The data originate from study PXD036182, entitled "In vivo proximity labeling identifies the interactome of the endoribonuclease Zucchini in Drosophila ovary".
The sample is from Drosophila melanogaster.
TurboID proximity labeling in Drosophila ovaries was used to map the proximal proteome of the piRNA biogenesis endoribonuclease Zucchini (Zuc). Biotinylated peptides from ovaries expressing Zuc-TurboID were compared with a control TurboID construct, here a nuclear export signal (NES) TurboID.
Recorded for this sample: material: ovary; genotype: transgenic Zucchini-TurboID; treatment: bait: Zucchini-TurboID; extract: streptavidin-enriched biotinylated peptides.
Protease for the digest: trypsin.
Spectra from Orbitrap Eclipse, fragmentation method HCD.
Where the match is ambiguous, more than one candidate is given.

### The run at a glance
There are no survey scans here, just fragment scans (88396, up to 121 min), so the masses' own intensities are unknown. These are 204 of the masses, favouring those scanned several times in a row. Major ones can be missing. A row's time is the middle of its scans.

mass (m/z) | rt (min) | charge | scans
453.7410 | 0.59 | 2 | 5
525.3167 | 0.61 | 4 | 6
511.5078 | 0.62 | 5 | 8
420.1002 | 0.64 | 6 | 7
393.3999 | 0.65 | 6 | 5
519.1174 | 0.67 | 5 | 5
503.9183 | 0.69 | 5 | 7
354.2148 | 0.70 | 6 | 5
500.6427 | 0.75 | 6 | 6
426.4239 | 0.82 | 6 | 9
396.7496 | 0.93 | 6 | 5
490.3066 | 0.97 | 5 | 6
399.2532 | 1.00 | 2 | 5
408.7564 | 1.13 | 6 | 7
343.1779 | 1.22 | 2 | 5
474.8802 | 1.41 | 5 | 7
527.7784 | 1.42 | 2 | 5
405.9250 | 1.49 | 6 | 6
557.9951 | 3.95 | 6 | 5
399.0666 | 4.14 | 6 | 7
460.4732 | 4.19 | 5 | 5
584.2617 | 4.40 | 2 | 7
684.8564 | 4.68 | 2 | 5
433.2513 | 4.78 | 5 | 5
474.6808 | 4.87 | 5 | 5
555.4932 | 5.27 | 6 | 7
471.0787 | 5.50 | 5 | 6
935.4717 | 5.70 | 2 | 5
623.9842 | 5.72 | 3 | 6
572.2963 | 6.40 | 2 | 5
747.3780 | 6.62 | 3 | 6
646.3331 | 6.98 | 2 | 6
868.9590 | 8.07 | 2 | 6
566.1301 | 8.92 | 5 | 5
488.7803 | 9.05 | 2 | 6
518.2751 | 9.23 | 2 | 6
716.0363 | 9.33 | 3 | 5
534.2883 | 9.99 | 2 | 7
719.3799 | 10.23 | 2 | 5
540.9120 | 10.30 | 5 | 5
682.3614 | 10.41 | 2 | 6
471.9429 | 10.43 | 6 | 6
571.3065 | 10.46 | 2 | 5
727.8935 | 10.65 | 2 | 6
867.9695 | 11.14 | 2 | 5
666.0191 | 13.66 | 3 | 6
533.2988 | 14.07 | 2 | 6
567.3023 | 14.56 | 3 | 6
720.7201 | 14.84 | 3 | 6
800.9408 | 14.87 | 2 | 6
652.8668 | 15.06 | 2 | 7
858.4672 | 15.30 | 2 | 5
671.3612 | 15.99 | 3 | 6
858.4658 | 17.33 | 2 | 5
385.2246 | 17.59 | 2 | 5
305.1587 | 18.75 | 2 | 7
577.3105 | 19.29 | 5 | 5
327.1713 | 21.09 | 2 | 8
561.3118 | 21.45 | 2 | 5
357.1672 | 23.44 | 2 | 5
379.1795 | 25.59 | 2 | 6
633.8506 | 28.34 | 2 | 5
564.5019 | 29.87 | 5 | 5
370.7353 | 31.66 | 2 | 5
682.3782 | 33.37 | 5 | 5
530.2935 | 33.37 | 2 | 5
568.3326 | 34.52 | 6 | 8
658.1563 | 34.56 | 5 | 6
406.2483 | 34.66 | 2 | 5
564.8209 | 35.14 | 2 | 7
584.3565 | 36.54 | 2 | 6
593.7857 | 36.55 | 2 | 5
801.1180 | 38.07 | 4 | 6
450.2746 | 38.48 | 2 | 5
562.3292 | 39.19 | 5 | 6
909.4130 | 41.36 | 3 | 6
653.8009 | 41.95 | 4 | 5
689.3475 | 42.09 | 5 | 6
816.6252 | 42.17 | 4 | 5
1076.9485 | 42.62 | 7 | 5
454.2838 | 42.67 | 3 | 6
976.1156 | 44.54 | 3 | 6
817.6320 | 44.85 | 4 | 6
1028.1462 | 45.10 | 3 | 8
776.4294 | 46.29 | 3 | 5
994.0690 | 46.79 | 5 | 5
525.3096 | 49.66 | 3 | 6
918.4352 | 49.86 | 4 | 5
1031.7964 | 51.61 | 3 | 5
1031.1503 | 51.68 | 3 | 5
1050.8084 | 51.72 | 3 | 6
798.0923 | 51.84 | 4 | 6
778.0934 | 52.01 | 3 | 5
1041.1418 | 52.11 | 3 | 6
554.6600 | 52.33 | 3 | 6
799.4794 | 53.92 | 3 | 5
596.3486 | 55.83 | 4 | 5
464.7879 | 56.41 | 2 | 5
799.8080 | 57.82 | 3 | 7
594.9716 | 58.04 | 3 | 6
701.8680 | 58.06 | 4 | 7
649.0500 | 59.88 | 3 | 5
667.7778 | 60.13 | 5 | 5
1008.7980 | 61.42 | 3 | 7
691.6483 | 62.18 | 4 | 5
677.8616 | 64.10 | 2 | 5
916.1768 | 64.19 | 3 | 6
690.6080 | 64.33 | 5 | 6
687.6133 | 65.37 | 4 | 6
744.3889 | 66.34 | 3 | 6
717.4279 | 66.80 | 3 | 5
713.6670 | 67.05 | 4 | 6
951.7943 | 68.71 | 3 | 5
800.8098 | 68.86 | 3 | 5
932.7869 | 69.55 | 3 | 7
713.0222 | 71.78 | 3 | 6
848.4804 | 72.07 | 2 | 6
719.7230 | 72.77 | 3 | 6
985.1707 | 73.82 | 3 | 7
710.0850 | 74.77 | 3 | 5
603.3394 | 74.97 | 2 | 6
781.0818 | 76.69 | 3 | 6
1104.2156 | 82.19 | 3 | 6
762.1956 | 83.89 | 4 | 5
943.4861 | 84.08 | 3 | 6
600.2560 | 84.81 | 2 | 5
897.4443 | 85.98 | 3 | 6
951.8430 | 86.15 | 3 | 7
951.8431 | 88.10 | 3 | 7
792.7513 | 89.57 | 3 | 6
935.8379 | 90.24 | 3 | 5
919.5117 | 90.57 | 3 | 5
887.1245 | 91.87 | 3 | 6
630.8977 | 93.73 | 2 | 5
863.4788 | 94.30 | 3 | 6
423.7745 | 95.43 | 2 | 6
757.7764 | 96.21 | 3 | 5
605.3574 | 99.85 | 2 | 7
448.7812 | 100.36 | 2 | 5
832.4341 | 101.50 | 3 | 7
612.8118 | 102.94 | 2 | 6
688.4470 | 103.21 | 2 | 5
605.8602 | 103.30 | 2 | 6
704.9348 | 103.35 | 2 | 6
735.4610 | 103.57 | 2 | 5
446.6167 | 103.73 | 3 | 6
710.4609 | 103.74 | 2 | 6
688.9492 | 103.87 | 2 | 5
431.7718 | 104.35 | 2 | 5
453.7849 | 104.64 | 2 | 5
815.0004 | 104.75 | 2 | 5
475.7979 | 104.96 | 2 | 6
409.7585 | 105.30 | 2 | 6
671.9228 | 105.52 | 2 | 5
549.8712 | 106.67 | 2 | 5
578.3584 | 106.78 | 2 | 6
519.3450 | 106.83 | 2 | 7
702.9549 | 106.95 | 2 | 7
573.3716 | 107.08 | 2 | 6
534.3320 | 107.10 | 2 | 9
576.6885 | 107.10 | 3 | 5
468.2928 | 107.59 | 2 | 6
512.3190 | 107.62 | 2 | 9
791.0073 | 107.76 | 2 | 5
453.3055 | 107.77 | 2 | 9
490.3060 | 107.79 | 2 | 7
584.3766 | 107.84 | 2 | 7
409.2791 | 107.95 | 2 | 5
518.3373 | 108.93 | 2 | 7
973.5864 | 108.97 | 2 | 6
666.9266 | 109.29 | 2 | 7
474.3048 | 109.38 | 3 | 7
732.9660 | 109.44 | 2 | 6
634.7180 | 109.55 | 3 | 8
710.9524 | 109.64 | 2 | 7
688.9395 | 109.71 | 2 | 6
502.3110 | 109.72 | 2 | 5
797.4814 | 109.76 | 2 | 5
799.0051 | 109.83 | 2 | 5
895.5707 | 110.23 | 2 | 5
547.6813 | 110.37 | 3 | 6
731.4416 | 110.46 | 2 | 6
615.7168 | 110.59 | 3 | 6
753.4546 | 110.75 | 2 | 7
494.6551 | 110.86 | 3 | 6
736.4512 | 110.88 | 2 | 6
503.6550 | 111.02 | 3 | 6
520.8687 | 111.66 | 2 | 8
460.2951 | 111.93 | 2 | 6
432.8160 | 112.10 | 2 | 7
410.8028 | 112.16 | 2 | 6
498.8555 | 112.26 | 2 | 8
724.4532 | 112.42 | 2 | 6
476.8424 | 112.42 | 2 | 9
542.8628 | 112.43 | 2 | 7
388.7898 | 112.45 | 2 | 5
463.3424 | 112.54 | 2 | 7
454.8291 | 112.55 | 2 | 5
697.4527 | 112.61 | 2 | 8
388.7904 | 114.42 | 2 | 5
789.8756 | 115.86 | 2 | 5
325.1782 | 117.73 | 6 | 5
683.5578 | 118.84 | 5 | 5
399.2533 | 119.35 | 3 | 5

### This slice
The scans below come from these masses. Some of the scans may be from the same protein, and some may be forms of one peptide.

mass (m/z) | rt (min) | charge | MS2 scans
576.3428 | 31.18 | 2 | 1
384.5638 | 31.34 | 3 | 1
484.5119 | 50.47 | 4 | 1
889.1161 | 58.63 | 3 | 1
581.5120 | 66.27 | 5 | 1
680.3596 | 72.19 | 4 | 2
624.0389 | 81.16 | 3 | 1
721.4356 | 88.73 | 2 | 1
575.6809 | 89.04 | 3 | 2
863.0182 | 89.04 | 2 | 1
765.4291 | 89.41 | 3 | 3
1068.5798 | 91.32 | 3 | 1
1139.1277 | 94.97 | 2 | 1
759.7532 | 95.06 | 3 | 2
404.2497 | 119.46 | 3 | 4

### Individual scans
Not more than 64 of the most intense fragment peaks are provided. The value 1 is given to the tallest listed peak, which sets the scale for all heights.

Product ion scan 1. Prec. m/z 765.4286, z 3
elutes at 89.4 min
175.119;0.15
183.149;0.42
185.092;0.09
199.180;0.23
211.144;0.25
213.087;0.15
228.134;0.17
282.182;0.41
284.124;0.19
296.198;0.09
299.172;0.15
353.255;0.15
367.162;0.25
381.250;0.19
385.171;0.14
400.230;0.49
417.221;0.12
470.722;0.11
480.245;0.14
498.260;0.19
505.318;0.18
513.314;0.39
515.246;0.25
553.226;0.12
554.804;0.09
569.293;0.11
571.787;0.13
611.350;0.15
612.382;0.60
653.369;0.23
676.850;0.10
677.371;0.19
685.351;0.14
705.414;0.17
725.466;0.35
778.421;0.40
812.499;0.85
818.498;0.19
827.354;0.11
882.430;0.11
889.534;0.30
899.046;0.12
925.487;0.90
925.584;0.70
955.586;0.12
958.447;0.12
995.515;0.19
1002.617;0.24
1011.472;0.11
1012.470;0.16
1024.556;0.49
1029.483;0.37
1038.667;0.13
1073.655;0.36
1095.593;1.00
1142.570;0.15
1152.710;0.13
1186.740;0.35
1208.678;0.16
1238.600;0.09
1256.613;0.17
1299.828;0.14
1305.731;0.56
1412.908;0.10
Best hit: QPDTQSTSLAINILSIVLPQR
Confidence in the match: almost certain, 99%
Ions assigned:
175.119;0.15 "y(1)"
183.149;0.42 "?"
185.092;0.09 "?"
199.180;0.23 "?"
211.144;0.25 "?"
213.087;0.15 "?"
228.134;0.17 "?"
282.182;0.41 "?"
284.124;0.19 "?"
296.198;0.09 "?"
299.172;0.15 "int(AIN)"
353.255;0.15 "?"
367.162;0.25 "?"
381.250;0.19 "?"
385.171;0.14 "?"
400.230;0.49 "y(3)"
417.221;0.12 "?"
470.722;0.11 "?"
480.245;0.14 "?"
498.260;0.19 "?"
505.318;0.18 "?"
513.314;0.39 "y(4)"
515.246;0.25 "?"
553.226;0.12 "b(5)-NH3"
554.804;0.09 "?"
569.293;0.11 "?"
571.787;0.13 "?"
611.350;0.15 "?"
612.382;0.60 "y(5)"
653.369;0.23 "?"
676.850;0.10 "?"
677.371;0.19 "?"
685.351;0.14 "?"
705.414;0.17 "?"
725.466;0.35 "y(6)"
778.421;0.40 "?"
812.499;0.85 "y(7)"
818.498;0.19 "?"
827.354;0.11 "b(8)-H2O"
882.430;0.11 "?"
889.534;0.30 "?"
899.046;0.12 "?"
925.487;0.90 "?"
925.584;0.70 "y(8)"
955.586;0.12 "?"
958.447;0.12 "b(9)"
995.515;0.19 "?"
1002.617;0.24 "?"
1011.472;0.11 "b(10)-H2O"
1012.470;0.16 "?"
1024.556;0.49 "?"
1029.483;0.37 "b(10)"
1038.667;0.13 "y(9)"
1073.655;0.36 "?"
1095.593;1.00 "?"
1142.570;0.15 "b(11)"
1152.710;0.13 "y(10)"
1186.740;0.35 "?"
1208.678;0.16 "?"
1238.600;0.09 "b(12)-H2O"
1256.613;0.17 "b(12)"
1299.828;0.14 "?"
1305.731;0.56 "?"
1412.908;0.10 "?"

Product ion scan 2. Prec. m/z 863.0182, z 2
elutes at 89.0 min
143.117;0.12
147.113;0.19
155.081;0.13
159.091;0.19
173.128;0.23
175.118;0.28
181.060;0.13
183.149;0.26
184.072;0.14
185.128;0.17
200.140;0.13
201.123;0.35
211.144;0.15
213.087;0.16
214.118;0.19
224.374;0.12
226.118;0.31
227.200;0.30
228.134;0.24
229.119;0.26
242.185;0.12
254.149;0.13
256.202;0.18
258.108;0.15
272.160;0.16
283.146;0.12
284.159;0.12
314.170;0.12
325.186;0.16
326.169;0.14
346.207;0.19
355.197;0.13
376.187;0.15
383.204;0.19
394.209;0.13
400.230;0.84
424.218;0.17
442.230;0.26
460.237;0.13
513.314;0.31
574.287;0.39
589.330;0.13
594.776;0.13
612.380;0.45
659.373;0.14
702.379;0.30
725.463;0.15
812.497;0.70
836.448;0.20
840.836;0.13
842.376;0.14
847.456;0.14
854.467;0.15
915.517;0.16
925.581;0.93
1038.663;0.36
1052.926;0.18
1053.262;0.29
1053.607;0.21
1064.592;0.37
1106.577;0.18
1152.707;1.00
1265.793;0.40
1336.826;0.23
Relative to scan 1, the neutral mass is about 569.24 Da lighter. Shared peaks include scan 1's y(3), y(4), y(5), y(6), y(7), y(8), y(9) and y(10). Moved by the same mass: that scan's b(10) to 460.237 (b(5) here).
Best hit: STSLAINILSIVLPQR
Confidence in the match: almost certain, 99%
Ions assigned:
143.117;0.12 "?"
147.113;0.19 "?"
155.081;0.13 "?"
159.091;0.19 "?"
173.128;0.23 "int(SL-CO)"
175.118;0.28 "y(1)"
181.060;0.13 "?"
183.149;0.26 "int(LP-CO)"
184.072;0.14 "?"
185.128;0.17 "int(LA)"
200.140;0.13 "int(IN-CO)"
201.123;0.35 "int(SL)"
211.144;0.15 "int(LP)"
213.087;0.16 "?"
214.118;0.19 "?"
224.374;0.12 "?"
226.118;0.31 "int(PQ)"
227.200;0.30 "?"
228.134;0.24 "int(IN)"
229.119;0.26 "?"
242.185;0.12 "?"
254.149;0.13 "int(SLA-H2O)"
256.202;0.18 "?"
258.108;0.15 "b(3)-H2O"
272.160;0.16 "int(SLA)"
283.146;0.12 "?"
284.159;0.12 "?"
314.170;0.12 "?"
325.186;0.16 "?"
326.169;0.14 "?"
346.207;0.19 "?"
355.197;0.13 "?"
376.187;0.15 "?"
383.204;0.19 "y(3)-NH3"
394.209;0.13 "?"
400.230;0.84 "y(3)"
424.218;0.17 "?"
442.230;0.26 "b(5)-H2O"
460.237;0.13 "b(5)"
513.314;0.31 "y(4)"
574.287;0.39 "?"
589.330;0.13 "?"
594.776;0.13 "?"
612.380;0.45 "y(5)"
659.373;0.14 "?"
702.379;0.30 "?"
725.463;0.15 "y(6)"
812.497;0.70 "y(7)"
836.448;0.20 "?"
840.836;0.13 "?"
842.376;0.14 "?"
847.456;0.14 "?"
854.467;0.15 "?"
915.517;0.16 "?"
925.581;0.93 "y(8)"
1038.663;0.36 "y(9)"
1052.926;0.18 "?"
1053.262;0.29 "?"
1053.607;0.21 "?"
1064.592;0.37 "?"
1106.577;0.18 "?"
1152.707;1.00 "y(10)"
1265.793;0.40 "y(11)"
1336.826;0.23 "y(12)"

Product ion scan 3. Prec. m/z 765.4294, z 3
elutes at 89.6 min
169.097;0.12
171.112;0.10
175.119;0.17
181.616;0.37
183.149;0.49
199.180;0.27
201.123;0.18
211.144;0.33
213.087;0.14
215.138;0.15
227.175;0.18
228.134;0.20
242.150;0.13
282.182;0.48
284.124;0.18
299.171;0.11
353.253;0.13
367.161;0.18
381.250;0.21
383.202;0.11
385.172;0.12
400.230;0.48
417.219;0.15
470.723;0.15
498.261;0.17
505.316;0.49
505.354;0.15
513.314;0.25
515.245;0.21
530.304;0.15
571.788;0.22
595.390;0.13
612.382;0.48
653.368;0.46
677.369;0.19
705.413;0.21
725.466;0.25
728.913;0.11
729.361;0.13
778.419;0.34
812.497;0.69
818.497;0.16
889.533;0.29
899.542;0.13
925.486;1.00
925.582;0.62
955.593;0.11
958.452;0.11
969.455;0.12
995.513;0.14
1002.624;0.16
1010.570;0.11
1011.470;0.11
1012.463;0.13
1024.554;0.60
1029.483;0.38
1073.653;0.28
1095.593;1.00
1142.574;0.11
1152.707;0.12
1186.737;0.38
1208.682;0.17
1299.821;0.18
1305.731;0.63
The same precursor as scan 1 and at about the same time. The peaks in common include scan 1's y(1), y(3), y(4), y(5), y(6), y(7), y(8) and y(10).
Best hit: QPDTQSTSLAINILSIVLPQR
Confidence in the match: almost certain, 99%
Ions assigned:
169.097;0.12 "?"
171.112;0.10 "?"
175.119;0.17 "y(1)"
181.616;0.37 "?"
183.149;0.49 "?"
199.180;0.27 "?"
201.123;0.18 "?"
211.144;0.33 "?"
213.087;0.14 "?"
215.138;0.15 "?"
227.175;0.18 "?"
228.134;0.20 "?"
242.150;0.13 "?"
282.182;0.48 "?"
284.124;0.18 "?"
299.171;0.11 "int(AIN)"
353.253;0.13 "?"
367.161;0.18 "?"
381.250;0.21 "?"
383.202;0.11 "y(3)-NH3"
385.172;0.12 "?"
400.230;0.48 "y(3)"
417.219;0.15 "?"
470.723;0.15 "?"
498.261;0.17 "?"
505.316;0.49 "?"
505.354;0.15 "?"
513.314;0.25 "y(4)"
515.245;0.21 "?"
530.304;0.15 "?"
571.788;0.22 "?"
595.390;0.13 "?"
612.382;0.48 "y(5)"
653.368;0.46 "?"
677.369;0.19 "?"
705.413;0.21 "?"
725.466;0.25 "y(6)"
728.913;0.11 "?"
729.361;0.13 "?"
778.419;0.34 "?"
812.497;0.69 "y(7)"
818.497;0.16 "?"
889.533;0.29 "?"
899.542;0.13 "?"
925.486;1.00 "?"
925.582;0.62 "y(8)"
955.593;0.11 "?"
958.452;0.11 "b(9)"
969.455;0.12 "?"
995.513;0.14 "?"
1002.624;0.16 "?"
1010.570;0.11 "?"
1011.470;0.11 "b(10)-H2O"
1012.463;0.13 "b(10)-NH3"
1024.554;0.60 "?"
1029.483;0.38 "b(10)"
1073.653;0.28 "?"
1095.593;1.00 "?"
1142.574;0.11 "b(11)"
1152.707;0.12 "y(10)"
1186.737;0.38 "?"
1208.682;0.17 "?"
1299.821;0.18 "?"
1305.731;0.63 "?"

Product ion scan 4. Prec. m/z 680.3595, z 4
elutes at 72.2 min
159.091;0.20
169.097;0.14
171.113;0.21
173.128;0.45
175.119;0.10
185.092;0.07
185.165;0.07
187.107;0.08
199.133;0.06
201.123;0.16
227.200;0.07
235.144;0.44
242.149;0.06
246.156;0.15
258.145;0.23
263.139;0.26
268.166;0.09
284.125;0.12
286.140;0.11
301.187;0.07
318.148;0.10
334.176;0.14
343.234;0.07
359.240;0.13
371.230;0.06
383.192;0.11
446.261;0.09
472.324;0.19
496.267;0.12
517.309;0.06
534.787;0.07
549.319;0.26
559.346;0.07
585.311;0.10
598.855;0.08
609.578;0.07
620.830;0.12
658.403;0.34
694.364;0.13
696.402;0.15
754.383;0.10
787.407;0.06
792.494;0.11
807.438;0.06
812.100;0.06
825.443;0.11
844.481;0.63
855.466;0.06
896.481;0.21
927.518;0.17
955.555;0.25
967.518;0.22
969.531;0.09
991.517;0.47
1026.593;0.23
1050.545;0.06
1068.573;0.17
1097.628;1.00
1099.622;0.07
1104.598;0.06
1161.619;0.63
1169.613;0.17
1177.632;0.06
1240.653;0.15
Best hit: GIDPAVLKSYTWFATTAAEHLGIEK
Confidence in the match: almost certain, 99%
Ions assigned:
159.091;0.20 "immonium W"
169.097;0.14 "?"
171.113;0.21 "b(2)"
173.128;0.45 "?"
175.119;0.10 "?"
185.092;0.07 "?"
185.165;0.07 "?"
187.107;0.08 "?"
199.133;0.06 "?"
201.123;0.16 "?"
227.200;0.07 "?"
235.144;0.44 "?"
242.149;0.06 "?"
246.156;0.15 "?"
258.145;0.23 "a(3)"
263.139;0.26 "?"
268.166;0.09 "int(PAV)"
284.125;0.12 "int(DPA)"
286.140;0.11 "b(3)"
301.187;0.07 "?"
318.148;0.10 "?"
334.176;0.14 "?"
343.234;0.07 "?"
359.240;0.13 "?"
371.230;0.06 "y(3)-H2O"
383.192;0.11 "b(4)"
446.261;0.09 "y(4)"
472.324;0.19 "?"
496.267;0.12 "?"
517.309;0.06 "?"
534.787;0.07 "y(10)++"
549.319;0.26 "?"
559.346;0.07 "y(5)"
585.311;0.10 "y(11)++"
598.855;0.08 "?"
609.578;0.07 "?"
620.830;0.12 "y(12)++"
658.403;0.34 "?"
694.364;0.13 "y(13)++"
696.402;0.15 "y(6)"
754.383;0.10 "?"
787.407;0.06 "y(14)++"
792.494;0.11 "?"
807.438;0.06 "y(7)-H2O"
812.100;0.06 "?"
825.443;0.11 "y(7)"
844.481;0.63 "?"
855.466;0.06 "?"
896.481;0.21 "y(8)"
927.518;0.17 "?"
955.555;0.25 "?"
967.518;0.22 "y(9)"
969.531;0.09 "?"
991.517;0.47 "?"
1026.593;0.23 "?"
1050.545;0.06 "?"
1068.573;0.17 "y(10)"
1097.628;1.00 "?"
1099.622;0.07 "?"
1104.598;0.06 "?"
1161.619;0.63 "?"
1169.613;0.17 "y(11)"
1177.632;0.06 "?"
1240.653;0.15 "y(12)"

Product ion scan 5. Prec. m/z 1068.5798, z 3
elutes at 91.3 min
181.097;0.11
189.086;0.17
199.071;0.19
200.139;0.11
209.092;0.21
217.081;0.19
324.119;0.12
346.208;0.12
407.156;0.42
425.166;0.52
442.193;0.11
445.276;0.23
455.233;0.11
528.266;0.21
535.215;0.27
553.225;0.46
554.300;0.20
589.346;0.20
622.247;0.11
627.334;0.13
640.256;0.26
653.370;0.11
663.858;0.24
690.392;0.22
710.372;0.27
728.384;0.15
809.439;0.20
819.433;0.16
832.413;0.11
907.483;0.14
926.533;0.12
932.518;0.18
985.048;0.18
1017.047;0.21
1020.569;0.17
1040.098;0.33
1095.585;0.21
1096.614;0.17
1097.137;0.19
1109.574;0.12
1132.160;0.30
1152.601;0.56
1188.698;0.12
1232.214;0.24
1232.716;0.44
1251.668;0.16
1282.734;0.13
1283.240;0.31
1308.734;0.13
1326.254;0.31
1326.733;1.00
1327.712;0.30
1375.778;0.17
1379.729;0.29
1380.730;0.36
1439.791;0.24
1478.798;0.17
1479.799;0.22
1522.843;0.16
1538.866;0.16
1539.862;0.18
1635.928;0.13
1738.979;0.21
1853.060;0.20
Best hit: (pyro)-QPDTQSTSLAINILSIVLPQRISNADVQAK
Confidence in the match: almost certain, 99%
Ions assigned:
181.097;0.11 "a(2)"
189.086;0.17 "int(ST)"
199.071;0.19 "int(DT-H2O)"
200.139;0.11 "y(2)-H2O"
209.092;0.21 "b(2)"
217.081;0.19 "int(DT)"
324.119;0.12 "b(3)"
346.208;0.12 "y(3)"
407.156;0.42 "b(4)-H2O"
425.166;0.52 "b(4)"
442.193;0.11 "int(PDTQ)"
445.276;0.23 "y(4)"
455.233;0.11 "?"
528.266;0.21 "?"
535.215;0.27 "b(5)-H2O"
553.225;0.46 "b(5)"
554.300;0.20 "?"
589.346;0.20 "?"
622.247;0.11 "b(6)-H2O"
627.334;0.13 "?"
640.256;0.26 "b(6)"
653.370;0.11 "?"
663.858;0.24 "y(12)++"
690.392;0.22 "?"
710.372;0.27 "?"
728.384;0.15 "?"
809.439;0.20 "?"
819.433;0.16 "?"
832.413;0.11 "y(8)"
907.483;0.14 "?"
926.533;0.12 "y(17)++"
932.518;0.18 "?"
985.048;0.18 "?"
1017.047;0.21 "?"
1020.569;0.17 "?"
1040.098;0.33 "y(19)++"
1095.585;0.21 "?"
1096.614;0.17 "?"
1097.137;0.19 "?"
1109.574;0.12 "?"
1132.160;0.30 "y(21)++"
1152.601;0.56 "?"
1188.698;0.12 "y(22)++"
1232.214;0.24 "y(23)++"
1232.716;0.44 "y(23)++ isotope"
1251.668;0.16 "?"
1282.734;0.13 "y(24)++"
1283.240;0.31 "y(24)++ isotope"
1308.734;0.13 "?"
1326.254;0.31 "y(25)++"
1326.733;1.00 "?"
1327.712;0.30 "?"
1375.778;0.17 "?"
1379.729;0.29 "?"
1380.730;0.36 "?"
1439.791;0.24 "y(13)"
1478.798;0.17 "?"
1479.799;0.22 "?"
1522.843;0.16 "?"
1538.866;0.16 "y(14)"
1539.862;0.18 "y(14) isotope"
1635.928;0.13 "?"
1738.979;0.21 "y(16)"
1853.060;0.20 "?"
Likely co-fragmented peptide: EVVEAVTVLETPPM(ox)IVVGAVGYIETPFGLR (3+), giving b(5) at 528.266; y(5) at 589.346; b(6) at 627.334; y(6) at 690.392; b(7) at 728.384; y(7) at 819.433; y(8) at 932.518; y(9) at 1095.585; y(10) at 1152.601; y(11) at 1251.668; y(13) at 1379.729; y(14) at 1478.798

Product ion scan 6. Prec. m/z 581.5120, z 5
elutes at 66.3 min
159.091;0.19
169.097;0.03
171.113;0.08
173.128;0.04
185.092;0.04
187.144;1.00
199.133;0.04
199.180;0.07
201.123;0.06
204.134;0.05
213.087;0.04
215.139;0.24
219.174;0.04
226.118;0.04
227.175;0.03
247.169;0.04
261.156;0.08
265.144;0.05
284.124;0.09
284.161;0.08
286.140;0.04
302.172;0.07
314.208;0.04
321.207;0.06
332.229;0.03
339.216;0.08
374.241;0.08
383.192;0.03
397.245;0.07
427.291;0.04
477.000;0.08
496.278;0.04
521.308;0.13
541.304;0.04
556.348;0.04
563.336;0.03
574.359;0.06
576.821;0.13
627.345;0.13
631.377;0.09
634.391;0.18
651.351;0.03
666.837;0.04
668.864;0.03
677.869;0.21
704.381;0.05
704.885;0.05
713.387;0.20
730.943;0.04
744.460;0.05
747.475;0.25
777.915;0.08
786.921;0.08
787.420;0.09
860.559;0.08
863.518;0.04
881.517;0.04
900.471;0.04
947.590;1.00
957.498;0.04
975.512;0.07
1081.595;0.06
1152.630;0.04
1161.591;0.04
Compared with scan 4, this peptide measures about 185.11 Da heavier. The peaks in common include that scan's b(2), b(3) and b(4). Moved by the same mass, divided by the ion's charge: scan 4's y(4) to 631.377 (y(6) here), y(5) to 744.460 (y(7) here), y(8) to 1081.595 (y(10) here), y(9) to 1152.630 (y(11) here), y(10)++ to 627.345 (y(12)++ here).
Best hit: GIDPAVLKSYTWFATTAAEHLGIEKGK
Confidence in the match: almost certain, 99%
Ions assigned:
159.091;0.19 "immonium W"
169.097;0.03 "?"
171.113;0.08 "b(2)"
173.128;0.04 "?"
185.092;0.04 "?"
187.144;1.00 "?"
199.133;0.04 "?"
199.180;0.07 "?"
201.123;0.06 "?"
204.134;0.05 "y(2)"
213.087;0.04 "?"
215.139;0.24 "?"
219.174;0.04 "?"
226.118;0.04 "?"
227.175;0.03 "?"
247.169;0.04 "?"
261.156;0.08 "?"
265.144;0.05 "?"
284.124;0.09 "int(DPA)"
284.161;0.08 "?"
286.140;0.04 "b(3)"
302.172;0.07 "?"
314.208;0.04 "?"
321.207;0.06 "?"
332.229;0.03 "y(3)"
339.216;0.08 "?"
374.241;0.08 "?"
383.192;0.03 "b(4)"
397.245;0.07 "?"
427.291;0.04 "?"
477.000;0.08 "?"
496.278;0.04 "?"
521.308;0.13 "?"
541.304;0.04 "y(10)++"
556.348;0.04 "y(5)-H2O"
563.336;0.03 "?"
574.359;0.06 "y(5)"
576.821;0.13 "y(11)++"
627.345;0.13 "y(12)++"
631.377;0.09 "y(6)"
634.391;0.18 "?"
651.351;0.03 "?"
666.837;0.04 "?"
668.864;0.03 "y(13)-H2O++"
677.869;0.21 "y(13)++"
704.381;0.05 "y(14)-H2O++"
704.885;0.05 "y(14)-H2O++ isotope"
713.387;0.20 "y(14)++"
730.943;0.04 "?"
744.460;0.05 "y(7)"
747.475;0.25 "?"
777.915;0.08 "y(15)-H2O++"
786.921;0.08 "y(15)++"
787.420;0.09 "y(15)++ isotope"
860.559;0.08 "?"
863.518;0.04 "?"
881.517;0.04 "?"
900.471;0.04 "?"
947.590;1.00 "?"
957.498;0.04 "?"
975.512;0.07 "?"
1081.595;0.06 "y(10)"
1152.630;0.04 "y(11)"
1161.591;0.04 "?"
Likely co-fragmented peptide: TISIILFLNK (2+), giving b(2) at 215.139; y(2) at 261.156; b(3) at 302.172; y(3) at 374.241; y(4) at 521.308; y(5) at 634.391; y(6) at 747.475; y(7) at 860.559; y(8) at 947.590

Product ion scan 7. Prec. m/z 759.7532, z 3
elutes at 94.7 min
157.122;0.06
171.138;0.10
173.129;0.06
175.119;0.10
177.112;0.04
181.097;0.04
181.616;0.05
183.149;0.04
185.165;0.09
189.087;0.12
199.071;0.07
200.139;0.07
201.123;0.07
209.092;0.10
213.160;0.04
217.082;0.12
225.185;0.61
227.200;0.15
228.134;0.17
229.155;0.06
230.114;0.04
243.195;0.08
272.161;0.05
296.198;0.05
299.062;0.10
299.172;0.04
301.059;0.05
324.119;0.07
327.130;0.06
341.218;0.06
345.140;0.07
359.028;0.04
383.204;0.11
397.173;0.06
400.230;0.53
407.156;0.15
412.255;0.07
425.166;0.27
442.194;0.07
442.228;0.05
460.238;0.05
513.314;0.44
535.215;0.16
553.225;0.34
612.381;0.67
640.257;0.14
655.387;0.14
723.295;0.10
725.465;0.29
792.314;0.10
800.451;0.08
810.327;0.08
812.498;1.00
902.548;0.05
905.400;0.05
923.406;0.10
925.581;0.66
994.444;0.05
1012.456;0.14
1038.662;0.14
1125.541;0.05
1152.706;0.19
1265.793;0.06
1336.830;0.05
Compared with scan 1, this peptide measures about 17.03 Da lighter. Recurring here: that scan's y(3), y(4), y(5), y(6), y(7), y(8), y(9) and y(10). Shifted by that mass: that scan's b(10) to 1012.456, b(11) to 1125.541.
Best hit: (pyro)-QPDTQSTSLAINILSIVLPQR
Confidence in the match: almost certain, 99%
Ions assigned:
157.122;0.06 "?"
171.138;0.10 "?"
173.129;0.06 "int(SL-CO)"
175.119;0.10 "y(1)"
177.112;0.04 "?"
181.097;0.04 "a(2)"
181.616;0.05 "?"
183.149;0.04 "?"
185.165;0.09 "int(IV-CO)"
189.087;0.12 "int(ST)"
199.071;0.07 "int(DT-H2O)"
200.139;0.07 "int(IN-CO)"
201.123;0.07 "int(SL)"
209.092;0.10 "b(2)"
213.160;0.04 "int(IV)"
217.082;0.12 "int(DT)"
225.185;0.61 "?"
227.200;0.15 "?"
228.134;0.17 "int(IN)"
229.155;0.06 "?"
230.114;0.04 "int(TQ)"
243.195;0.08 "?"
272.161;0.05 "int(SLA)"
296.198;0.05 "?"
299.062;0.10 "?"
299.172;0.04 "int(AIN)"
301.059;0.05 "?"
324.119;0.07 "b(3)"
327.130;0.06 "int(DTQ-H2O)"
341.218;0.06 "int(INI)"
345.140;0.07 "int(DTQ)"
359.028;0.04 "?"
383.204;0.11 "y(3)-NH3"
397.173;0.06 "a(4)"
400.230;0.53 "y(3)"
407.156;0.15 "b(4)-H2O"
412.255;0.07 "int(LAIN)"
425.166;0.27 "b(4)"
442.194;0.07 "int(PDTQ)"
442.228;0.05 "?"
460.238;0.05 "?"
513.314;0.44 "y(4)"
535.215;0.16 "b(5)-H2O"
553.225;0.34 "b(5)"
612.381;0.67 "y(5)"
640.257;0.14 "b(6)"
655.387;0.14 "?"
723.295;0.10 "b(7)-H2O"
725.465;0.29 "y(6)"
792.314;0.10 "?"
800.451;0.08 "?"
810.327;0.08 "b(8)-H2O"
812.498;1.00 "y(7)"
902.548;0.05 "?"
905.400;0.05 "?"
923.406;0.10 "b(9)-H2O"
925.581;0.66 "y(8)"
994.444;0.05 "b(10)-H2O"
1012.456;0.14 "b(10)"
1038.662;0.14 "y(9)"
1125.541;0.05 "b(11)"
1152.706;0.19 "y(10)"
1265.793;0.06 "y(11)"
1336.830;0.05 "y(12)"

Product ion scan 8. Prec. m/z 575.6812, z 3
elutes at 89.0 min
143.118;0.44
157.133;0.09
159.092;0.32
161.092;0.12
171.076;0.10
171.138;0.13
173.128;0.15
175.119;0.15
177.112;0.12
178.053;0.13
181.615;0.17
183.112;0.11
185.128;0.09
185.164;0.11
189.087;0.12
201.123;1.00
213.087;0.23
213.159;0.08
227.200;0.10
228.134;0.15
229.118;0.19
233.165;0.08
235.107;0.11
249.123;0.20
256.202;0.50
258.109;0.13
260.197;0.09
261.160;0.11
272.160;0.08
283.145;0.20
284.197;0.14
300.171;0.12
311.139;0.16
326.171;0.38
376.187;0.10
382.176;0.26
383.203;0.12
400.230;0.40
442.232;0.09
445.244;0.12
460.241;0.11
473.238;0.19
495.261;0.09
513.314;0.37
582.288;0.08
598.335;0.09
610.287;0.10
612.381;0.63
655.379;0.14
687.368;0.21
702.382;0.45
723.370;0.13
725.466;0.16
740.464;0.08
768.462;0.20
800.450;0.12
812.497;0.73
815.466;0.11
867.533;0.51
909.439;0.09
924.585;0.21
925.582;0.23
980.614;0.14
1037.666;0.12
The same neutral mass as scan 2, at another charge and at about the same time. Shared peaks include scan 2's b(5), y(1), y(3), y(4), y(5), y(6), y(7) and y(8).
Best hit: STSLAINILSIVLPQR
Confidence in the match: almost certain, 99%
Ions assigned:
143.118;0.44 "?"
157.133;0.09 "?"
159.092;0.32 "?"
161.092;0.12 "a(2)"
171.076;0.10 "b(2)-H2O"
171.138;0.13 "?"
173.128;0.15 "?"
175.119;0.15 "y(1)"
177.112;0.12 "?"
178.053;0.13 "?"
181.615;0.17 "?"
183.112;0.11 "?"
185.128;0.09 "?"
185.164;0.11 "?"
189.087;0.12 "b(2)"
201.123;1.00 "?"
213.087;0.23 "?"
213.159;0.08 "?"
227.200;0.10 "?"
228.134;0.15 "?"
229.118;0.19 "?"
233.165;0.08 "?"
235.107;0.11 "?"
249.123;0.20 "?"
256.202;0.50 "?"
258.109;0.13 "b(3)-H2O"
260.197;0.09 "?"
261.160;0.11 "?"
272.160;0.08 "int(SLA)"
283.145;0.20 "?"
284.197;0.14 "?"
300.171;0.12 "?"
311.139;0.16 "?"
326.171;0.38 "?"
376.187;0.10 "?"
382.176;0.26 "?"
383.203;0.12 "y(3)-NH3"
400.230;0.40 "y(3)"
442.232;0.09 "b(5)-H2O"
445.244;0.12 "?"
460.241;0.11 "b(5)"
473.238;0.19 "?"
495.261;0.09 "?"
513.314;0.37 "y(4)"
582.288;0.08 "?"
598.335;0.09 "?"
610.287;0.10 "?"
612.381;0.63 "y(5)"
655.379;0.14 "?"
687.368;0.21 "b(7)"
702.382;0.45 "?"
723.370;0.13 "?"
725.466;0.16 "y(6)"
740.464;0.08 "?"
768.462;0.20 "?"
800.450;0.12 "b(8)"
812.497;0.73 "y(7)"
815.466;0.11 "?"
867.533;0.51 "?"
909.439;0.09 "?"
924.585;0.21 "?"
925.582;0.23 "y(8)"
980.614;0.14 "?"
1037.666;0.12 "?"

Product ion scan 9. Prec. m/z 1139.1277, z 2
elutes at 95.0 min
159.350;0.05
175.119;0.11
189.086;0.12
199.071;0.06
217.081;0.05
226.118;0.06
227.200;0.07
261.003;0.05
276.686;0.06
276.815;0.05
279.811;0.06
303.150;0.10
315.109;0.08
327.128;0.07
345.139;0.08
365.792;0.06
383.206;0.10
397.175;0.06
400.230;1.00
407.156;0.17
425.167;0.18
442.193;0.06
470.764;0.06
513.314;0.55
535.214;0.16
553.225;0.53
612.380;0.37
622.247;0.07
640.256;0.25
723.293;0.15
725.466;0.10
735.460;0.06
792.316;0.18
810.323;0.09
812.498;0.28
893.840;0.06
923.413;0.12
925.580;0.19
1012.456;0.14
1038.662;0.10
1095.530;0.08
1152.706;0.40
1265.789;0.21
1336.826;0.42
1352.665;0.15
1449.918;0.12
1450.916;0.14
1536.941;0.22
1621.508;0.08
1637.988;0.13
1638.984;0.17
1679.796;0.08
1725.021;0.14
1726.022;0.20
Same neutral mass as scan 7, in a different charge state and at about the same time. Recurring here: that scan's y(5), y(6), y(7), y(8), y(9), y(10), y(11) and y(12).
Best hit: (pyro)-QPDTQSTSLAINILSIVLPQR
Confidence in the match: almost certain, 99%
Ions assigned:
159.350;0.05 "?"
175.119;0.11 "y(1)"
189.086;0.12 "int(ST)"
199.071;0.06 "int(DT-H2O)"
217.081;0.05 "int(DT)"
226.118;0.06 "int(PQ)"
227.200;0.07 "?"
261.003;0.05 "?"
276.686;0.06 "?"
276.815;0.05 "?"
279.811;0.06 "?"
303.150;0.10 "?"
315.109;0.08 "?"
327.128;0.07 "int(DTQ-H2O)"
345.139;0.08 "int(DTQ)"
365.792;0.06 "?"
383.206;0.10 "y(3)-NH3"
397.175;0.06 "?"
400.230;1.00 "y(3)"
407.156;0.17 "b(4)-H2O"
425.167;0.18 "b(4)"
442.193;0.06 "int(PDTQ)"
470.764;0.06 "?"
513.314;0.55 "y(4)"
535.214;0.16 "b(5)-H2O"
553.225;0.53 "b(5)"
612.380;0.37 "y(5)"
622.247;0.07 "b(6)-H2O"
640.256;0.25 "b(6)"
723.293;0.15 "b(7)-H2O"
725.466;0.10 "y(6)"
735.460;0.06 "?"
792.316;0.18 "?"
810.323;0.09 "b(8)-H2O"
812.498;0.28 "y(7)"
893.840;0.06 "?"
923.413;0.12 "b(9)-H2O"
925.580;0.19 "y(8)"
1012.456;0.14 "b(10)"
1038.662;0.10 "y(9)"
1095.530;0.08 "?"
1152.706;0.40 "y(10)"
1265.789;0.21 "y(11)"
1336.826;0.42 "y(12)"
1352.665;0.15 "b(13)"
1449.918;0.12 "y(13)"
1450.916;0.14 "y(13) isotope"
1536.941;0.22 "y(14)"
1621.508;0.08 "?"
1637.988;0.13 "y(15)"
1638.984;0.17 "y(15) isotope"
1679.796;0.08 "?"
1725.021;0.14 "y(16)"
1726.022;0.20 "y(16) isotope"

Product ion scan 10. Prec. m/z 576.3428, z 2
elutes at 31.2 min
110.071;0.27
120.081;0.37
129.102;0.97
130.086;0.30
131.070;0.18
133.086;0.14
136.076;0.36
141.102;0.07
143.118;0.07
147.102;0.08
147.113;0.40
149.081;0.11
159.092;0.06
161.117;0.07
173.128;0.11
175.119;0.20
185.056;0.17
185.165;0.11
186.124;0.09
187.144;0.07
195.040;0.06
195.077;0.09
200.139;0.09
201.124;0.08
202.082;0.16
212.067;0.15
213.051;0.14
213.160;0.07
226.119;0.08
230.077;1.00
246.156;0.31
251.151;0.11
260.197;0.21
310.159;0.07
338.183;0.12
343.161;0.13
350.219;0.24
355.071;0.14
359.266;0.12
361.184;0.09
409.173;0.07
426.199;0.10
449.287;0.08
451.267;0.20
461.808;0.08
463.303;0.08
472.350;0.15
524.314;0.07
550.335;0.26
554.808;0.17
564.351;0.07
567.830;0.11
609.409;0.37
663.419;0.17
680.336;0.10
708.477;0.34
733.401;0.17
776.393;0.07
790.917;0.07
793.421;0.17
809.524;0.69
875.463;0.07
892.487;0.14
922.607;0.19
Best hit: DNLTVHLVIK
Confidence in the match: almost certain, 99%
Ions assigned:
110.071;0.27 "immonium H"
120.081;0.37 "?"
129.102;0.97 "y(1)-H2O"
130.086;0.30 "y(1)-NH3"
131.070;0.18 "?"
133.086;0.14 "?"
136.076;0.36 "?"
141.102;0.07 "?"
143.118;0.07 "?"
147.102;0.08 "?"
147.113;0.40 "y(1)"
149.081;0.11 "?"
159.092;0.06 "?"
161.117;0.07 "?"
173.128;0.11 "int(TV-CO)"
175.119;0.20 "?"
185.056;0.17 "?"
185.165;0.11 "int(LV-CO)"
186.124;0.09 "?"
187.144;0.07 "?"
195.040;0.06 "?"
195.077;0.09 "?"
200.139;0.09 "?"
201.124;0.08 "int(TV)"
202.082;0.16 "a(2)"
212.067;0.15 "b(2)-H2O"
213.051;0.14 "b(2)-NH3"
213.160;0.07 "int(LV)"
226.119;0.08 "?"
230.077;1.00 "b(2)"
246.156;0.31 "?"
251.151;0.11 "int(HL)"
260.197;0.21 "y(2)"
310.159;0.07 "?"
338.183;0.12 "int(TVH)"
343.161;0.13 "b(3)"
350.219;0.24 "int(VHL)"
355.071;0.14 "?"
359.266;0.12 "y(3)"
361.184;0.09 "?"
409.173;0.07 "?"
426.199;0.10 "b(4)-H2O"
449.287;0.08 "int(VHLV)"
451.267;0.20 "int(LTVH)"
461.808;0.08 "y(8)++"
463.303;0.08 "int(HLVI)"
472.350;0.15 "y(4)"
524.314;0.07 "?"
550.335;0.26 "?"
554.808;0.17 "?"
564.351;0.07 "?"
567.830;0.11 "precursor-NH3++"
609.409;0.37 "y(5)"
663.419;0.17 "?"
680.336;0.10 "b(6)"
708.477;0.34 "y(6)"
733.401;0.17 "?"
776.393;0.07 "b(7)-NH3"
790.917;0.07 "?"
793.421;0.17 "b(7)"
809.524;0.69 "y(7)"
875.463;0.07 "b(8)-NH3"
892.487;0.14 "b(8)"
922.607;0.19 "y(8)"

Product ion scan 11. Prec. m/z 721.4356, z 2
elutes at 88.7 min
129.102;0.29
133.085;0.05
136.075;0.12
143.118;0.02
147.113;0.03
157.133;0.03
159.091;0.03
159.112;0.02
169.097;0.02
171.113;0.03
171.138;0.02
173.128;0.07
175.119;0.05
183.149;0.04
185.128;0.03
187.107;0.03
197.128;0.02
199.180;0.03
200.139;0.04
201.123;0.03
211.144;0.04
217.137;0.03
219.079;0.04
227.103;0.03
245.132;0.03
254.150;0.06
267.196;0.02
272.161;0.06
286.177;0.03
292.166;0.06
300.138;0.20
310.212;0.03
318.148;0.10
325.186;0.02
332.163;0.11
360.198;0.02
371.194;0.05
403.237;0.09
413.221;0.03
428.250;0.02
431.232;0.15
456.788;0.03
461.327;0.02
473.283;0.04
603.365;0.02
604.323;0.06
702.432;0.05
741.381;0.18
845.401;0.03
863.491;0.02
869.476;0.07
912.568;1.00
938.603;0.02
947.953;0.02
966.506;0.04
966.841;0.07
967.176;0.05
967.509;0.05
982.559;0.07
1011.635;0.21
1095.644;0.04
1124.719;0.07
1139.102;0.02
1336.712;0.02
Best hit: VSMIVPIVMLAIR
Confidence in the match: almost certain, 99%
Ions assigned:
129.102;0.29 "?"
133.085;0.05 "?"
136.075;0.12 "?"
143.118;0.02 "?"
147.113;0.03 "?"
157.133;0.03 "int(LA-CO)"
159.091;0.03 "?"
159.112;0.02 "a(2)"
169.097;0.02 "b(2)-H2O"
171.113;0.03 "?"
171.138;0.02 "?"
173.128;0.07 "?"
175.119;0.05 "y(1)"
183.149;0.04 "int(PI-CO)"
185.128;0.03 "int(LA)"
187.107;0.03 "b(2)"
197.128;0.02 "int(VP)"
199.180;0.03 "?"
200.139;0.04 "?"
201.123;0.03 "?"
211.144;0.04 "int(PI)"
217.137;0.03 "int(MI-CO)"
219.079;0.04 "int(SM)"
227.103;0.03 "?"
245.132;0.03 "int(MI)"
254.150;0.06 "?"
267.196;0.02 "?"
272.161;0.06 "?"
286.177;0.03 "?"
292.166;0.06 "?"
300.138;0.20 "b(3)-H2O"
310.212;0.03 "int(IVP)"
318.148;0.10 "b(3)"
325.186;0.02 "?"
332.163;0.11 "int(SMI)"
360.198;0.02 "?"
371.194;0.05 "?"
403.237;0.09 "a(4)"
413.221;0.03 "b(4)-H2O"
428.250;0.02 "?"
431.232;0.15 "b(4)"
456.788;0.03 "y(8)++"
461.327;0.02 "?"
473.283;0.04 "?"
603.365;0.02 "y(5)"
604.323;0.06 "?"
702.432;0.05 "y(6)"
741.381;0.18 "?"
845.401;0.03 "?"
863.491;0.02 "?"
869.476;0.07 "?"
912.568;1.00 "y(8)"
938.603;0.02 "?"
947.953;0.02 "?"
966.506;0.04 "?"
966.841;0.07 "?"
967.176;0.05 "?"
967.509;0.05 "?"
982.559;0.07 "?"
1011.635;0.21 "y(9)"
1095.644;0.04 "?"
1124.719;0.07 "y(10)"
1139.102;0.02 "?"
1336.712;0.02 "?"

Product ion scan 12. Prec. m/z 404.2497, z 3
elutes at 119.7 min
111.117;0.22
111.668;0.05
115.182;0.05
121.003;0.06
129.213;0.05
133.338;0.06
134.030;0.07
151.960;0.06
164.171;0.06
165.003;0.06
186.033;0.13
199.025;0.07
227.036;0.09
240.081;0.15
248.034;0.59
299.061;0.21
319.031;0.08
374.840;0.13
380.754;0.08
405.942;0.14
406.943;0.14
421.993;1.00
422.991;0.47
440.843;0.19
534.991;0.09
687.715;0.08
Best hit: unassigned

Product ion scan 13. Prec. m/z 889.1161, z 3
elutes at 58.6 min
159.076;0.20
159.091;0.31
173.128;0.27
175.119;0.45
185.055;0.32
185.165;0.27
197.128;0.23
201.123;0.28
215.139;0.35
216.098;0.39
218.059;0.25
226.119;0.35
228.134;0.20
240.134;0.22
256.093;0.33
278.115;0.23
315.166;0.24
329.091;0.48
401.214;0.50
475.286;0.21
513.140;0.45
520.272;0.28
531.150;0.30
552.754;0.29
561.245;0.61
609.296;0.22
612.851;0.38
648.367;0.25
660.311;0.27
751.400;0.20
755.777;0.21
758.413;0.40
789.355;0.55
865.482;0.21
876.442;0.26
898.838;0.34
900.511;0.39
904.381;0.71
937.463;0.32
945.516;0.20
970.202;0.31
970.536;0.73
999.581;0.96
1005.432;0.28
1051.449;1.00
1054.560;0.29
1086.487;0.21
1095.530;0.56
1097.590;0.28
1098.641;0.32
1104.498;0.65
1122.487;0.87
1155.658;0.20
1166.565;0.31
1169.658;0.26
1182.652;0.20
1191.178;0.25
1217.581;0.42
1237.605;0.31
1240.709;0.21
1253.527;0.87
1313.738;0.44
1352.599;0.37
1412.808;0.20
Best hit: LLSDRTTLVVGSAVMAFDEVC(cam)PER
Confidence in the match: almost certain, 98%
Ions assigned:
159.076;0.20 "int(SA)"
159.091;0.31 "?"
173.128;0.27 "int(LS-CO)"
175.119;0.45 "y(1)"
185.055;0.32 "?"
185.165;0.27 "?"
197.128;0.23 "?"
201.123;0.28 "int(LS)"
215.139;0.35 "?"
216.098;0.39 "int(GSA)"
218.059;0.25 "?"
226.119;0.35 "?"
228.134;0.20 "?"
240.134;0.22 "?"
256.093;0.33 "?"
278.115;0.23 "?"
315.166;0.24 "int(VGSA)"
329.091;0.48 "?"
401.214;0.50 "y(3)"
475.286;0.21 "?"
513.140;0.45 "?"
520.272;0.28 "?"
531.150;0.30 "?"
552.754;0.29 "?"
561.245;0.61 "y(4)"
609.296;0.22 "?"
612.851;0.38 "b(12)-H2O++"
648.367;0.25 "b(13)-H2O++"
660.311;0.27 "y(5)"
751.400;0.20 "?"
755.777;0.21 "?"
758.413;0.40 "?"
789.355;0.55 "y(6)"
865.482;0.21 "?"
876.442;0.26 "?"
898.838;0.34 "?"
900.511;0.39 "b(8)"
904.381;0.71 "y(7)"
937.463;0.32 "?"
945.516;0.20 "?"
970.202;0.31 "?"
970.536;0.73 "?"
999.581;0.96 "b(9)"
1005.432;0.28 "?"
1051.449;1.00 "y(8)"
1054.560;0.29 "?"
1086.487;0.21 "?"
1095.530;0.56 "?"
1097.590;0.28 "?"
1098.641;0.32 "b(10)"
1104.498;0.65 "?"
1122.487;0.87 "y(9)"
1155.658;0.20 "?"
1166.565;0.31 "?"
1169.658;0.26 "?"
1182.652;0.20 "?"
1191.178;0.25 "?"
1217.581;0.42 "?"
1237.605;0.31 "b(23)-NH3++"
1240.709;0.21 "?"
1253.527;0.87 "y(10)"
1313.738;0.44 "b(13)"
1352.599;0.37 "y(11)"
1412.808;0.20 "b(14)"
Likely co-fragmented peptide: ITGTSQADC(cam)AVLIVAAGTGEFEAGISK (3+), giving b(2) at 215.139; y(5) at 475.286; y(7) at 751.400; y(9) at 937.463; b(10) at 1005.432; y(11) at 1095.530; b(11) at 1104.498; y(12) at 1166.565; b(12) at 1217.581

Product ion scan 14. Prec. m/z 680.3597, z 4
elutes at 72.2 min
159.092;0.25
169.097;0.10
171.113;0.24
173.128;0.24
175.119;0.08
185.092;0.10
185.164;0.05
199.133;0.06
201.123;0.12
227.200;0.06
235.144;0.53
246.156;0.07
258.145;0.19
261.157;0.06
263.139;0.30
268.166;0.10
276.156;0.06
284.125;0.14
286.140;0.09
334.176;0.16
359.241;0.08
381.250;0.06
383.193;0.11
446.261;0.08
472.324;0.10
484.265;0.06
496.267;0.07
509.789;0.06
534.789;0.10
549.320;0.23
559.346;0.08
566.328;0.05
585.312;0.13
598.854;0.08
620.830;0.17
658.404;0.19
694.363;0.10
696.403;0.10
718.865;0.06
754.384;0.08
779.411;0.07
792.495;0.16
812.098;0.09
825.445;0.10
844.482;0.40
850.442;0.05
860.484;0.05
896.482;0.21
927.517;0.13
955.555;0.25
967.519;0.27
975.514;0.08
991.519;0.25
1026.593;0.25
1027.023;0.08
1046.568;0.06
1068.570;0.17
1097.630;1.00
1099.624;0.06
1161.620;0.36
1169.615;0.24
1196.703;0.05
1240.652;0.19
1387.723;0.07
Same precursor as scan 4 and at about the same time. The peaks in common include that scan's y(9), y(10), y(10)++, y(11), y(11)++, y(12), y(12)++ and y(13)++.
Best hit: GIDPAVLKSYTWFATTAAEHLGIEK
Confidence in the match: almost certain, 99%
Ions assigned:
159.092;0.25 "immonium W"
169.097;0.10 "?"
171.113;0.24 "b(2)"
173.128;0.24 "?"
175.119;0.08 "?"
185.092;0.10 "?"
185.164;0.05 "?"
199.133;0.06 "?"
201.123;0.12 "?"
227.200;0.06 "?"
235.144;0.53 "?"
246.156;0.07 "?"
258.145;0.19 "a(3)"
261.157;0.06 "?"
263.139;0.30 "?"
268.166;0.10 "int(PAV)"
276.156;0.06 "y(2)"
284.125;0.14 "int(DPA)"
286.140;0.09 "b(3)"
334.176;0.16 "?"
359.241;0.08 "?"
381.250;0.06 "int(PAVL)"
383.193;0.11 "b(4)"
446.261;0.08 "y(4)"
472.324;0.10 "?"
484.265;0.06 "y(9)++"
496.267;0.07 "?"
509.789;0.06 "?"
534.789;0.10 "y(10)++"
549.320;0.23 "?"
559.346;0.08 "y(5)"
566.328;0.05 "?"
585.312;0.13 "y(11)++"
598.854;0.08 "?"
620.830;0.17 "y(12)++"
658.404;0.19 "?"
694.363;0.10 "y(13)++"
696.403;0.10 "y(6)"
718.865;0.06 "?"
754.384;0.08 "?"
779.411;0.07 "y(21)+++"
792.495;0.16 "?"
812.098;0.09 "?"
825.445;0.10 "y(7)"
844.482;0.40 "?"
850.442;0.05 "?"
860.484;0.05 "?"
896.482;0.21 "y(8)"
927.517;0.13 "?"
955.555;0.25 "?"
967.519;0.27 "y(9)"
975.514;0.08 "?"
991.519;0.25 "?"
1026.593;0.25 "?"
1027.023;0.08 "y(18)++"
1046.568;0.06 "?"
1068.570;0.17 "y(10)"
1097.630;1.00 "?"
1099.624;0.06 "?"
1161.620;0.36 "?"
1169.615;0.24 "y(11)"
1196.703;0.05 "?"
1240.652;0.19 "y(12)"
1387.723;0.07 "y(13)"

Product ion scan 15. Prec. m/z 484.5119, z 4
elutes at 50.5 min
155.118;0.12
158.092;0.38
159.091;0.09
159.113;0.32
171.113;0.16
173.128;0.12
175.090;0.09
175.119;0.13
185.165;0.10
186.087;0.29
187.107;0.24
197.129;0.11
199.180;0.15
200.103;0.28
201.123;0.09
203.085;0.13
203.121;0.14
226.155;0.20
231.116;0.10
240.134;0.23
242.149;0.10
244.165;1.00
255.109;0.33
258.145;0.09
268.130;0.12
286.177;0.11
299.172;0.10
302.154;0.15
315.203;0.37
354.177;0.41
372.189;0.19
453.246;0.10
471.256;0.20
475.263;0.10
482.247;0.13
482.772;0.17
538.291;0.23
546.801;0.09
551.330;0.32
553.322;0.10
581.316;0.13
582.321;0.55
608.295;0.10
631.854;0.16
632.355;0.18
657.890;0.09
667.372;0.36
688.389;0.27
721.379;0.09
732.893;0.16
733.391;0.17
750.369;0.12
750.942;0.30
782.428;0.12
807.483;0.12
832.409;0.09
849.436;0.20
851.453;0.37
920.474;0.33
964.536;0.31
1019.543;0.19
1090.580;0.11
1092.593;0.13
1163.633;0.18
Best hit: NASVVMAVAQLYHHVAPK
Confidence in the match: almost certain, 99%
Ions assigned:
155.118;0.12 "?"
158.092;0.38 "a(2)"
159.091;0.09 "?"
159.113;0.32 "int(SV-CO)"
171.113;0.16 "int(AV)"
173.128;0.12 "?"
175.090;0.09 "int(MA-CO)"
175.119;0.13 "?"
185.165;0.10 "?"
186.087;0.29 "b(2)"
187.107;0.24 "int(SV)"
197.129;0.11 "?"
199.180;0.15 "?"
200.103;0.28 "int(AQ)"
201.123;0.09 "?"
203.085;0.13 "int(MA)"
203.121;0.14 "int(VM-CO)"
226.155;0.20 "y(2)-H2O"
231.116;0.10 "int(VM)"
240.134;0.23 "int(ASV-H2O)"
242.149;0.10 "int(QL)"
244.165;1.00 "y(2)"
255.109;0.33 "b(3)-H2O"
258.145;0.09 "int(ASV)"
268.130;0.12 "?"
286.177;0.11 "int(SVV)"
299.172;0.10 "int(VAQ)"
302.154;0.15 "int(VMA)"
315.203;0.37 "y(3)"
354.177;0.41 "b(4)-H2O"
372.189;0.19 "b(4)"
453.246;0.10 "b(5)-H2O"
471.256;0.20 "b(5)"
475.263;0.10 "?"
482.247;0.13 "?"
482.772;0.17 "y(8)++"
538.291;0.23 "y(9)-NH3++"
546.801;0.09 "y(9)++"
551.330;0.32 "y(5)"
553.322;0.10 "?"
581.316;0.13 "?"
582.321;0.55 "y(10)++"
608.295;0.10 "?"
631.854;0.16 "y(11)++"
632.355;0.18 "y(11)++ isotope"
657.890;0.09 "?"
667.372;0.36 "y(12)++"
688.389;0.27 "y(6)"
721.379;0.09 "?"
732.893;0.16 "y(13)++"
733.391;0.17 "y(13)++ isotope"
750.369;0.12 "?"
750.942;0.30 "?"
782.428;0.12 "y(14)++"
807.483;0.12 "?"
832.409;0.09 "?"
849.436;0.20 "?"
851.453;0.37 "y(7)"
920.474;0.33 "?"
964.536;0.31 "y(8)"
1019.543;0.19 "?"
1090.580;0.11 "?"
1092.593;0.13 "y(9)"
1163.633;0.18 "y(10)"

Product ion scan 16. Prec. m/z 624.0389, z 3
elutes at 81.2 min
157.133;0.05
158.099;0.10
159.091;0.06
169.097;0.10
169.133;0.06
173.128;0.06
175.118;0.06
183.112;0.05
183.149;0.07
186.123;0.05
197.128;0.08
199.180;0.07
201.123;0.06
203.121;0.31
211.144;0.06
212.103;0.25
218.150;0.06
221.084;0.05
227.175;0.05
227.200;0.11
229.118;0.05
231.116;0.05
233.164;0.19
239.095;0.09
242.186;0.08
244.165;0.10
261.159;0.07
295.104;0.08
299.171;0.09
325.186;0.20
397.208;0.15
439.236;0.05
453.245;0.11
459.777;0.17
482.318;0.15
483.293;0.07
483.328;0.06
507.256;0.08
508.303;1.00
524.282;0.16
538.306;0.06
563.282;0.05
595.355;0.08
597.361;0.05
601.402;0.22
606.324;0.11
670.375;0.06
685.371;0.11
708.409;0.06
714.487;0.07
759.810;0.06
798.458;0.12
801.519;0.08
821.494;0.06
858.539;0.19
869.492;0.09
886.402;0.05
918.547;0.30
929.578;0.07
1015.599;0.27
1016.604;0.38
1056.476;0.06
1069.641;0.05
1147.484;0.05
Best hit: LDILTNLASAGSISLILR
Confidence in the match: almost certain, 99%
Ions assigned:
157.133;0.05 "?"
158.099;0.10 "?"
159.091;0.06 "?"
169.097;0.10 "?"
169.133;0.06 "?"
173.128;0.06 "?"
175.118;0.06 "y(1)"
183.112;0.05 "?"
183.149;0.07 "?"
186.123;0.05 "?"
197.128;0.08 "?"
199.180;0.07 "?"
201.123;0.06 "a(2)"
203.121;0.31 "?"
211.144;0.06 "?"
212.103;0.25 "?"
218.150;0.06 "?"
221.084;0.05 "?"
227.175;0.05 "?"
227.200;0.11 "?"
229.118;0.05 "b(2)"
231.116;0.05 "?"
233.164;0.19 "?"
239.095;0.09 "?"
242.186;0.08 "?"
244.165;0.10 "?"
261.159;0.07 "?"
295.104;0.08 "?"
299.171;0.09 "?"
325.186;0.20 "?"
397.208;0.15 "?"
439.236;0.05 "?"
453.245;0.11 "?"
459.777;0.17 "?"
482.318;0.15 "?"
483.293;0.07 "?"
483.328;0.06 "?"
507.256;0.08 "?"
508.303;1.00 "?"
524.282;0.16 "?"
538.306;0.06 "?"
563.282;0.05 "?"
595.355;0.08 "?"
597.361;0.05 "?"
601.402;0.22 "y(5)"
606.324;0.11 "?"
670.375;0.06 "b(6)"
685.371;0.11 "?"
708.409;0.06 "y(14)++"
714.487;0.07 "y(6)"
759.810;0.06 "?"
798.458;0.12 "?"
801.519;0.08 "y(7)"
821.494;0.06 "y(16)++"
858.539;0.19 "y(8)"
869.492;0.09 "?"
886.402;0.05 "?"
918.547;0.30 "?"
929.578;0.07 "y(9)"
1015.599;0.27 "?"
1016.604;0.38 "y(10)"
1056.476;0.06 "?"
1069.641;0.05 "y(11)-H2O"
1147.484;0.05 "?"

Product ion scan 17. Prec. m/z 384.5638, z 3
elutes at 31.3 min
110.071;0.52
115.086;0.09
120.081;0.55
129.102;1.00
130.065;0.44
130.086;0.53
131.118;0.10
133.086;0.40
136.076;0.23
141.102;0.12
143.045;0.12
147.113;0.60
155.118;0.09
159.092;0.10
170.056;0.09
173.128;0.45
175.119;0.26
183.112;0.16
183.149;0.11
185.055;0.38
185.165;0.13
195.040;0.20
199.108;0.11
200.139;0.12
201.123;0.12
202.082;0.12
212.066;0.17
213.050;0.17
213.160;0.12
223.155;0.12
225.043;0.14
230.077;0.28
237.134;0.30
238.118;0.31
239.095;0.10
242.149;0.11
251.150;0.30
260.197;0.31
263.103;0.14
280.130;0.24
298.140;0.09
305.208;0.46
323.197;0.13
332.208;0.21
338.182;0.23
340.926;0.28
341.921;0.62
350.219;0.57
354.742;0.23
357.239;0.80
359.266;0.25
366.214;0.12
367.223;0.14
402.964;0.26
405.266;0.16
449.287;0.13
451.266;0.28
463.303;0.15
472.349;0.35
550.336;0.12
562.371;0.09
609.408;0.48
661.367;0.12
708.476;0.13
The same neutral mass as scan 10, in a different charge state and at about the same time. The peaks in common include scan 10's b(2), y(1), y(2), y(3), y(4), y(5) and y(6).
Best hit: DNLTVHLVIK
Confidence in the match: almost certain, 99%
Ions assigned:
110.071;0.52 "immonium H"
115.086;0.09 "?"
120.081;0.55 "?"
129.102;1.00 "y(1)-H2O"
130.065;0.44 "?"
130.086;0.53 "y(1)-NH3"
131.118;0.10 "?"
133.086;0.40 "?"
136.076;0.23 "?"
141.102;0.12 "?"
143.045;0.12 "?"
147.113;0.60 "y(1)"
155.118;0.09 "?"
159.092;0.10 "?"
170.056;0.09 "?"
173.128;0.45 "?"
175.119;0.26 "?"
183.112;0.16 "?"
183.149;0.11 "?"
185.055;0.38 "?"
185.165;0.13 "?"
195.040;0.20 "?"
199.108;0.11 "?"
200.139;0.12 "?"
201.123;0.12 "?"
202.082;0.12 "a(2)"
212.066;0.17 "b(2)-H2O"
213.050;0.17 "b(2)-NH3"
213.160;0.12 "?"
223.155;0.12 "?"
225.043;0.14 "?"
230.077;0.28 "b(2)"
237.134;0.30 "?"
238.118;0.31 "?"
239.095;0.10 "?"
242.149;0.11 "?"
251.150;0.30 "?"
260.197;0.31 "y(2)"
263.103;0.14 "?"
280.130;0.24 "?"
298.140;0.09 "?"
305.208;0.46 "y(5)++"
323.197;0.13 "?"
332.208;0.21 "?"
338.182;0.23 "int(TVH)"
340.926;0.28 "?"
341.921;0.62 "?"
350.219;0.57 "int(VHL)"
354.742;0.23 "y(6)++"
357.239;0.80 "?"
359.266;0.25 "y(3)"
366.214;0.12 "?"
367.223;0.14 "?"
402.964;0.26 "?"
405.266;0.16 "y(7)++"
449.287;0.13 "int(VHLV)"
451.266;0.28 "int(LTVH)"
463.303;0.15 "int(HLVI)"
472.349;0.35 "y(4)"
550.336;0.12 "?"
562.371;0.09 "?"
609.408;0.48 "y(5)"
661.367;0.12 "?"
708.476;0.13 "y(6)"

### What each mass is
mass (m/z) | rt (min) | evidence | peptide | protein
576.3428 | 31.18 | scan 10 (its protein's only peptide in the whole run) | DNLTVHLVIK | Ubqn (rests on one peptide)
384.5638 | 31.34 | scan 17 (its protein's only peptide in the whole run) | DNLTVHLVIK | Ubqn (rests on one peptide)
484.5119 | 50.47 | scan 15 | NASVVMAVAQLYHHVAPK | rb-RA
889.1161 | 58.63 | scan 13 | LLSDRTTLVVGSAVMAFDEVC(cam)PER | rb-RA
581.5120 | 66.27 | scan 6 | GIDPAVLKSYTWFATTAAEHLGIEKGK | mRpS10
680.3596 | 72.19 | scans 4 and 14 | GIDPAVLKSYTWFATTAAEHLGIEK | mRpS10
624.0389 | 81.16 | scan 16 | LDILTNLASAGSISLILR | rb-RA
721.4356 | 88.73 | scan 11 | VSMIVPIVMLAIR | rb-RA
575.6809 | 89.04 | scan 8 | STSLAINILSIVLPQR | CG12096
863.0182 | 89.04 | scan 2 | STSLAINILSIVLPQR | CG12096
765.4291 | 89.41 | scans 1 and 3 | QPDTQSTSLAINILSIVLPQR | CG12096
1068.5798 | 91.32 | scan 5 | (pyro)-QPDTQSTSLAINILSIVLPQRISNADVQAK | CG12096
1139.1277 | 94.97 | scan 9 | (pyro)-QPDTQSTSLAINILSIVLPQR | CG12096
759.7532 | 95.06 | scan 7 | (pyro)-QPDTQSTSLAINILSIVLPQR | CG12096
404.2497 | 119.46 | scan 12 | unlabelled | -

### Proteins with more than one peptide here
- Scans 1, 2, 3, 5, 7, 8 and 9: 3 peptides of 26S proteasome non-ATPase regulatory subunit 5 (CG12096, Q9VYG1). These scans cover residues 147-176 of its 506 residues.
- Scans 4, 6 and 14: 2 peptides of Small ribosomal subunit protein uS10m (mRpS10, Q9VFB2). These scans cover residues 62-88 of its 173 residues.
- Scans 11, 13, 15 and 16: 4 peptides of AP-3 complex subunit beta (rb-RA, A0A0C5K8A6). These scans cover residues 145-157, 196-219, 348-365 and 426-443 of its 1178 residues.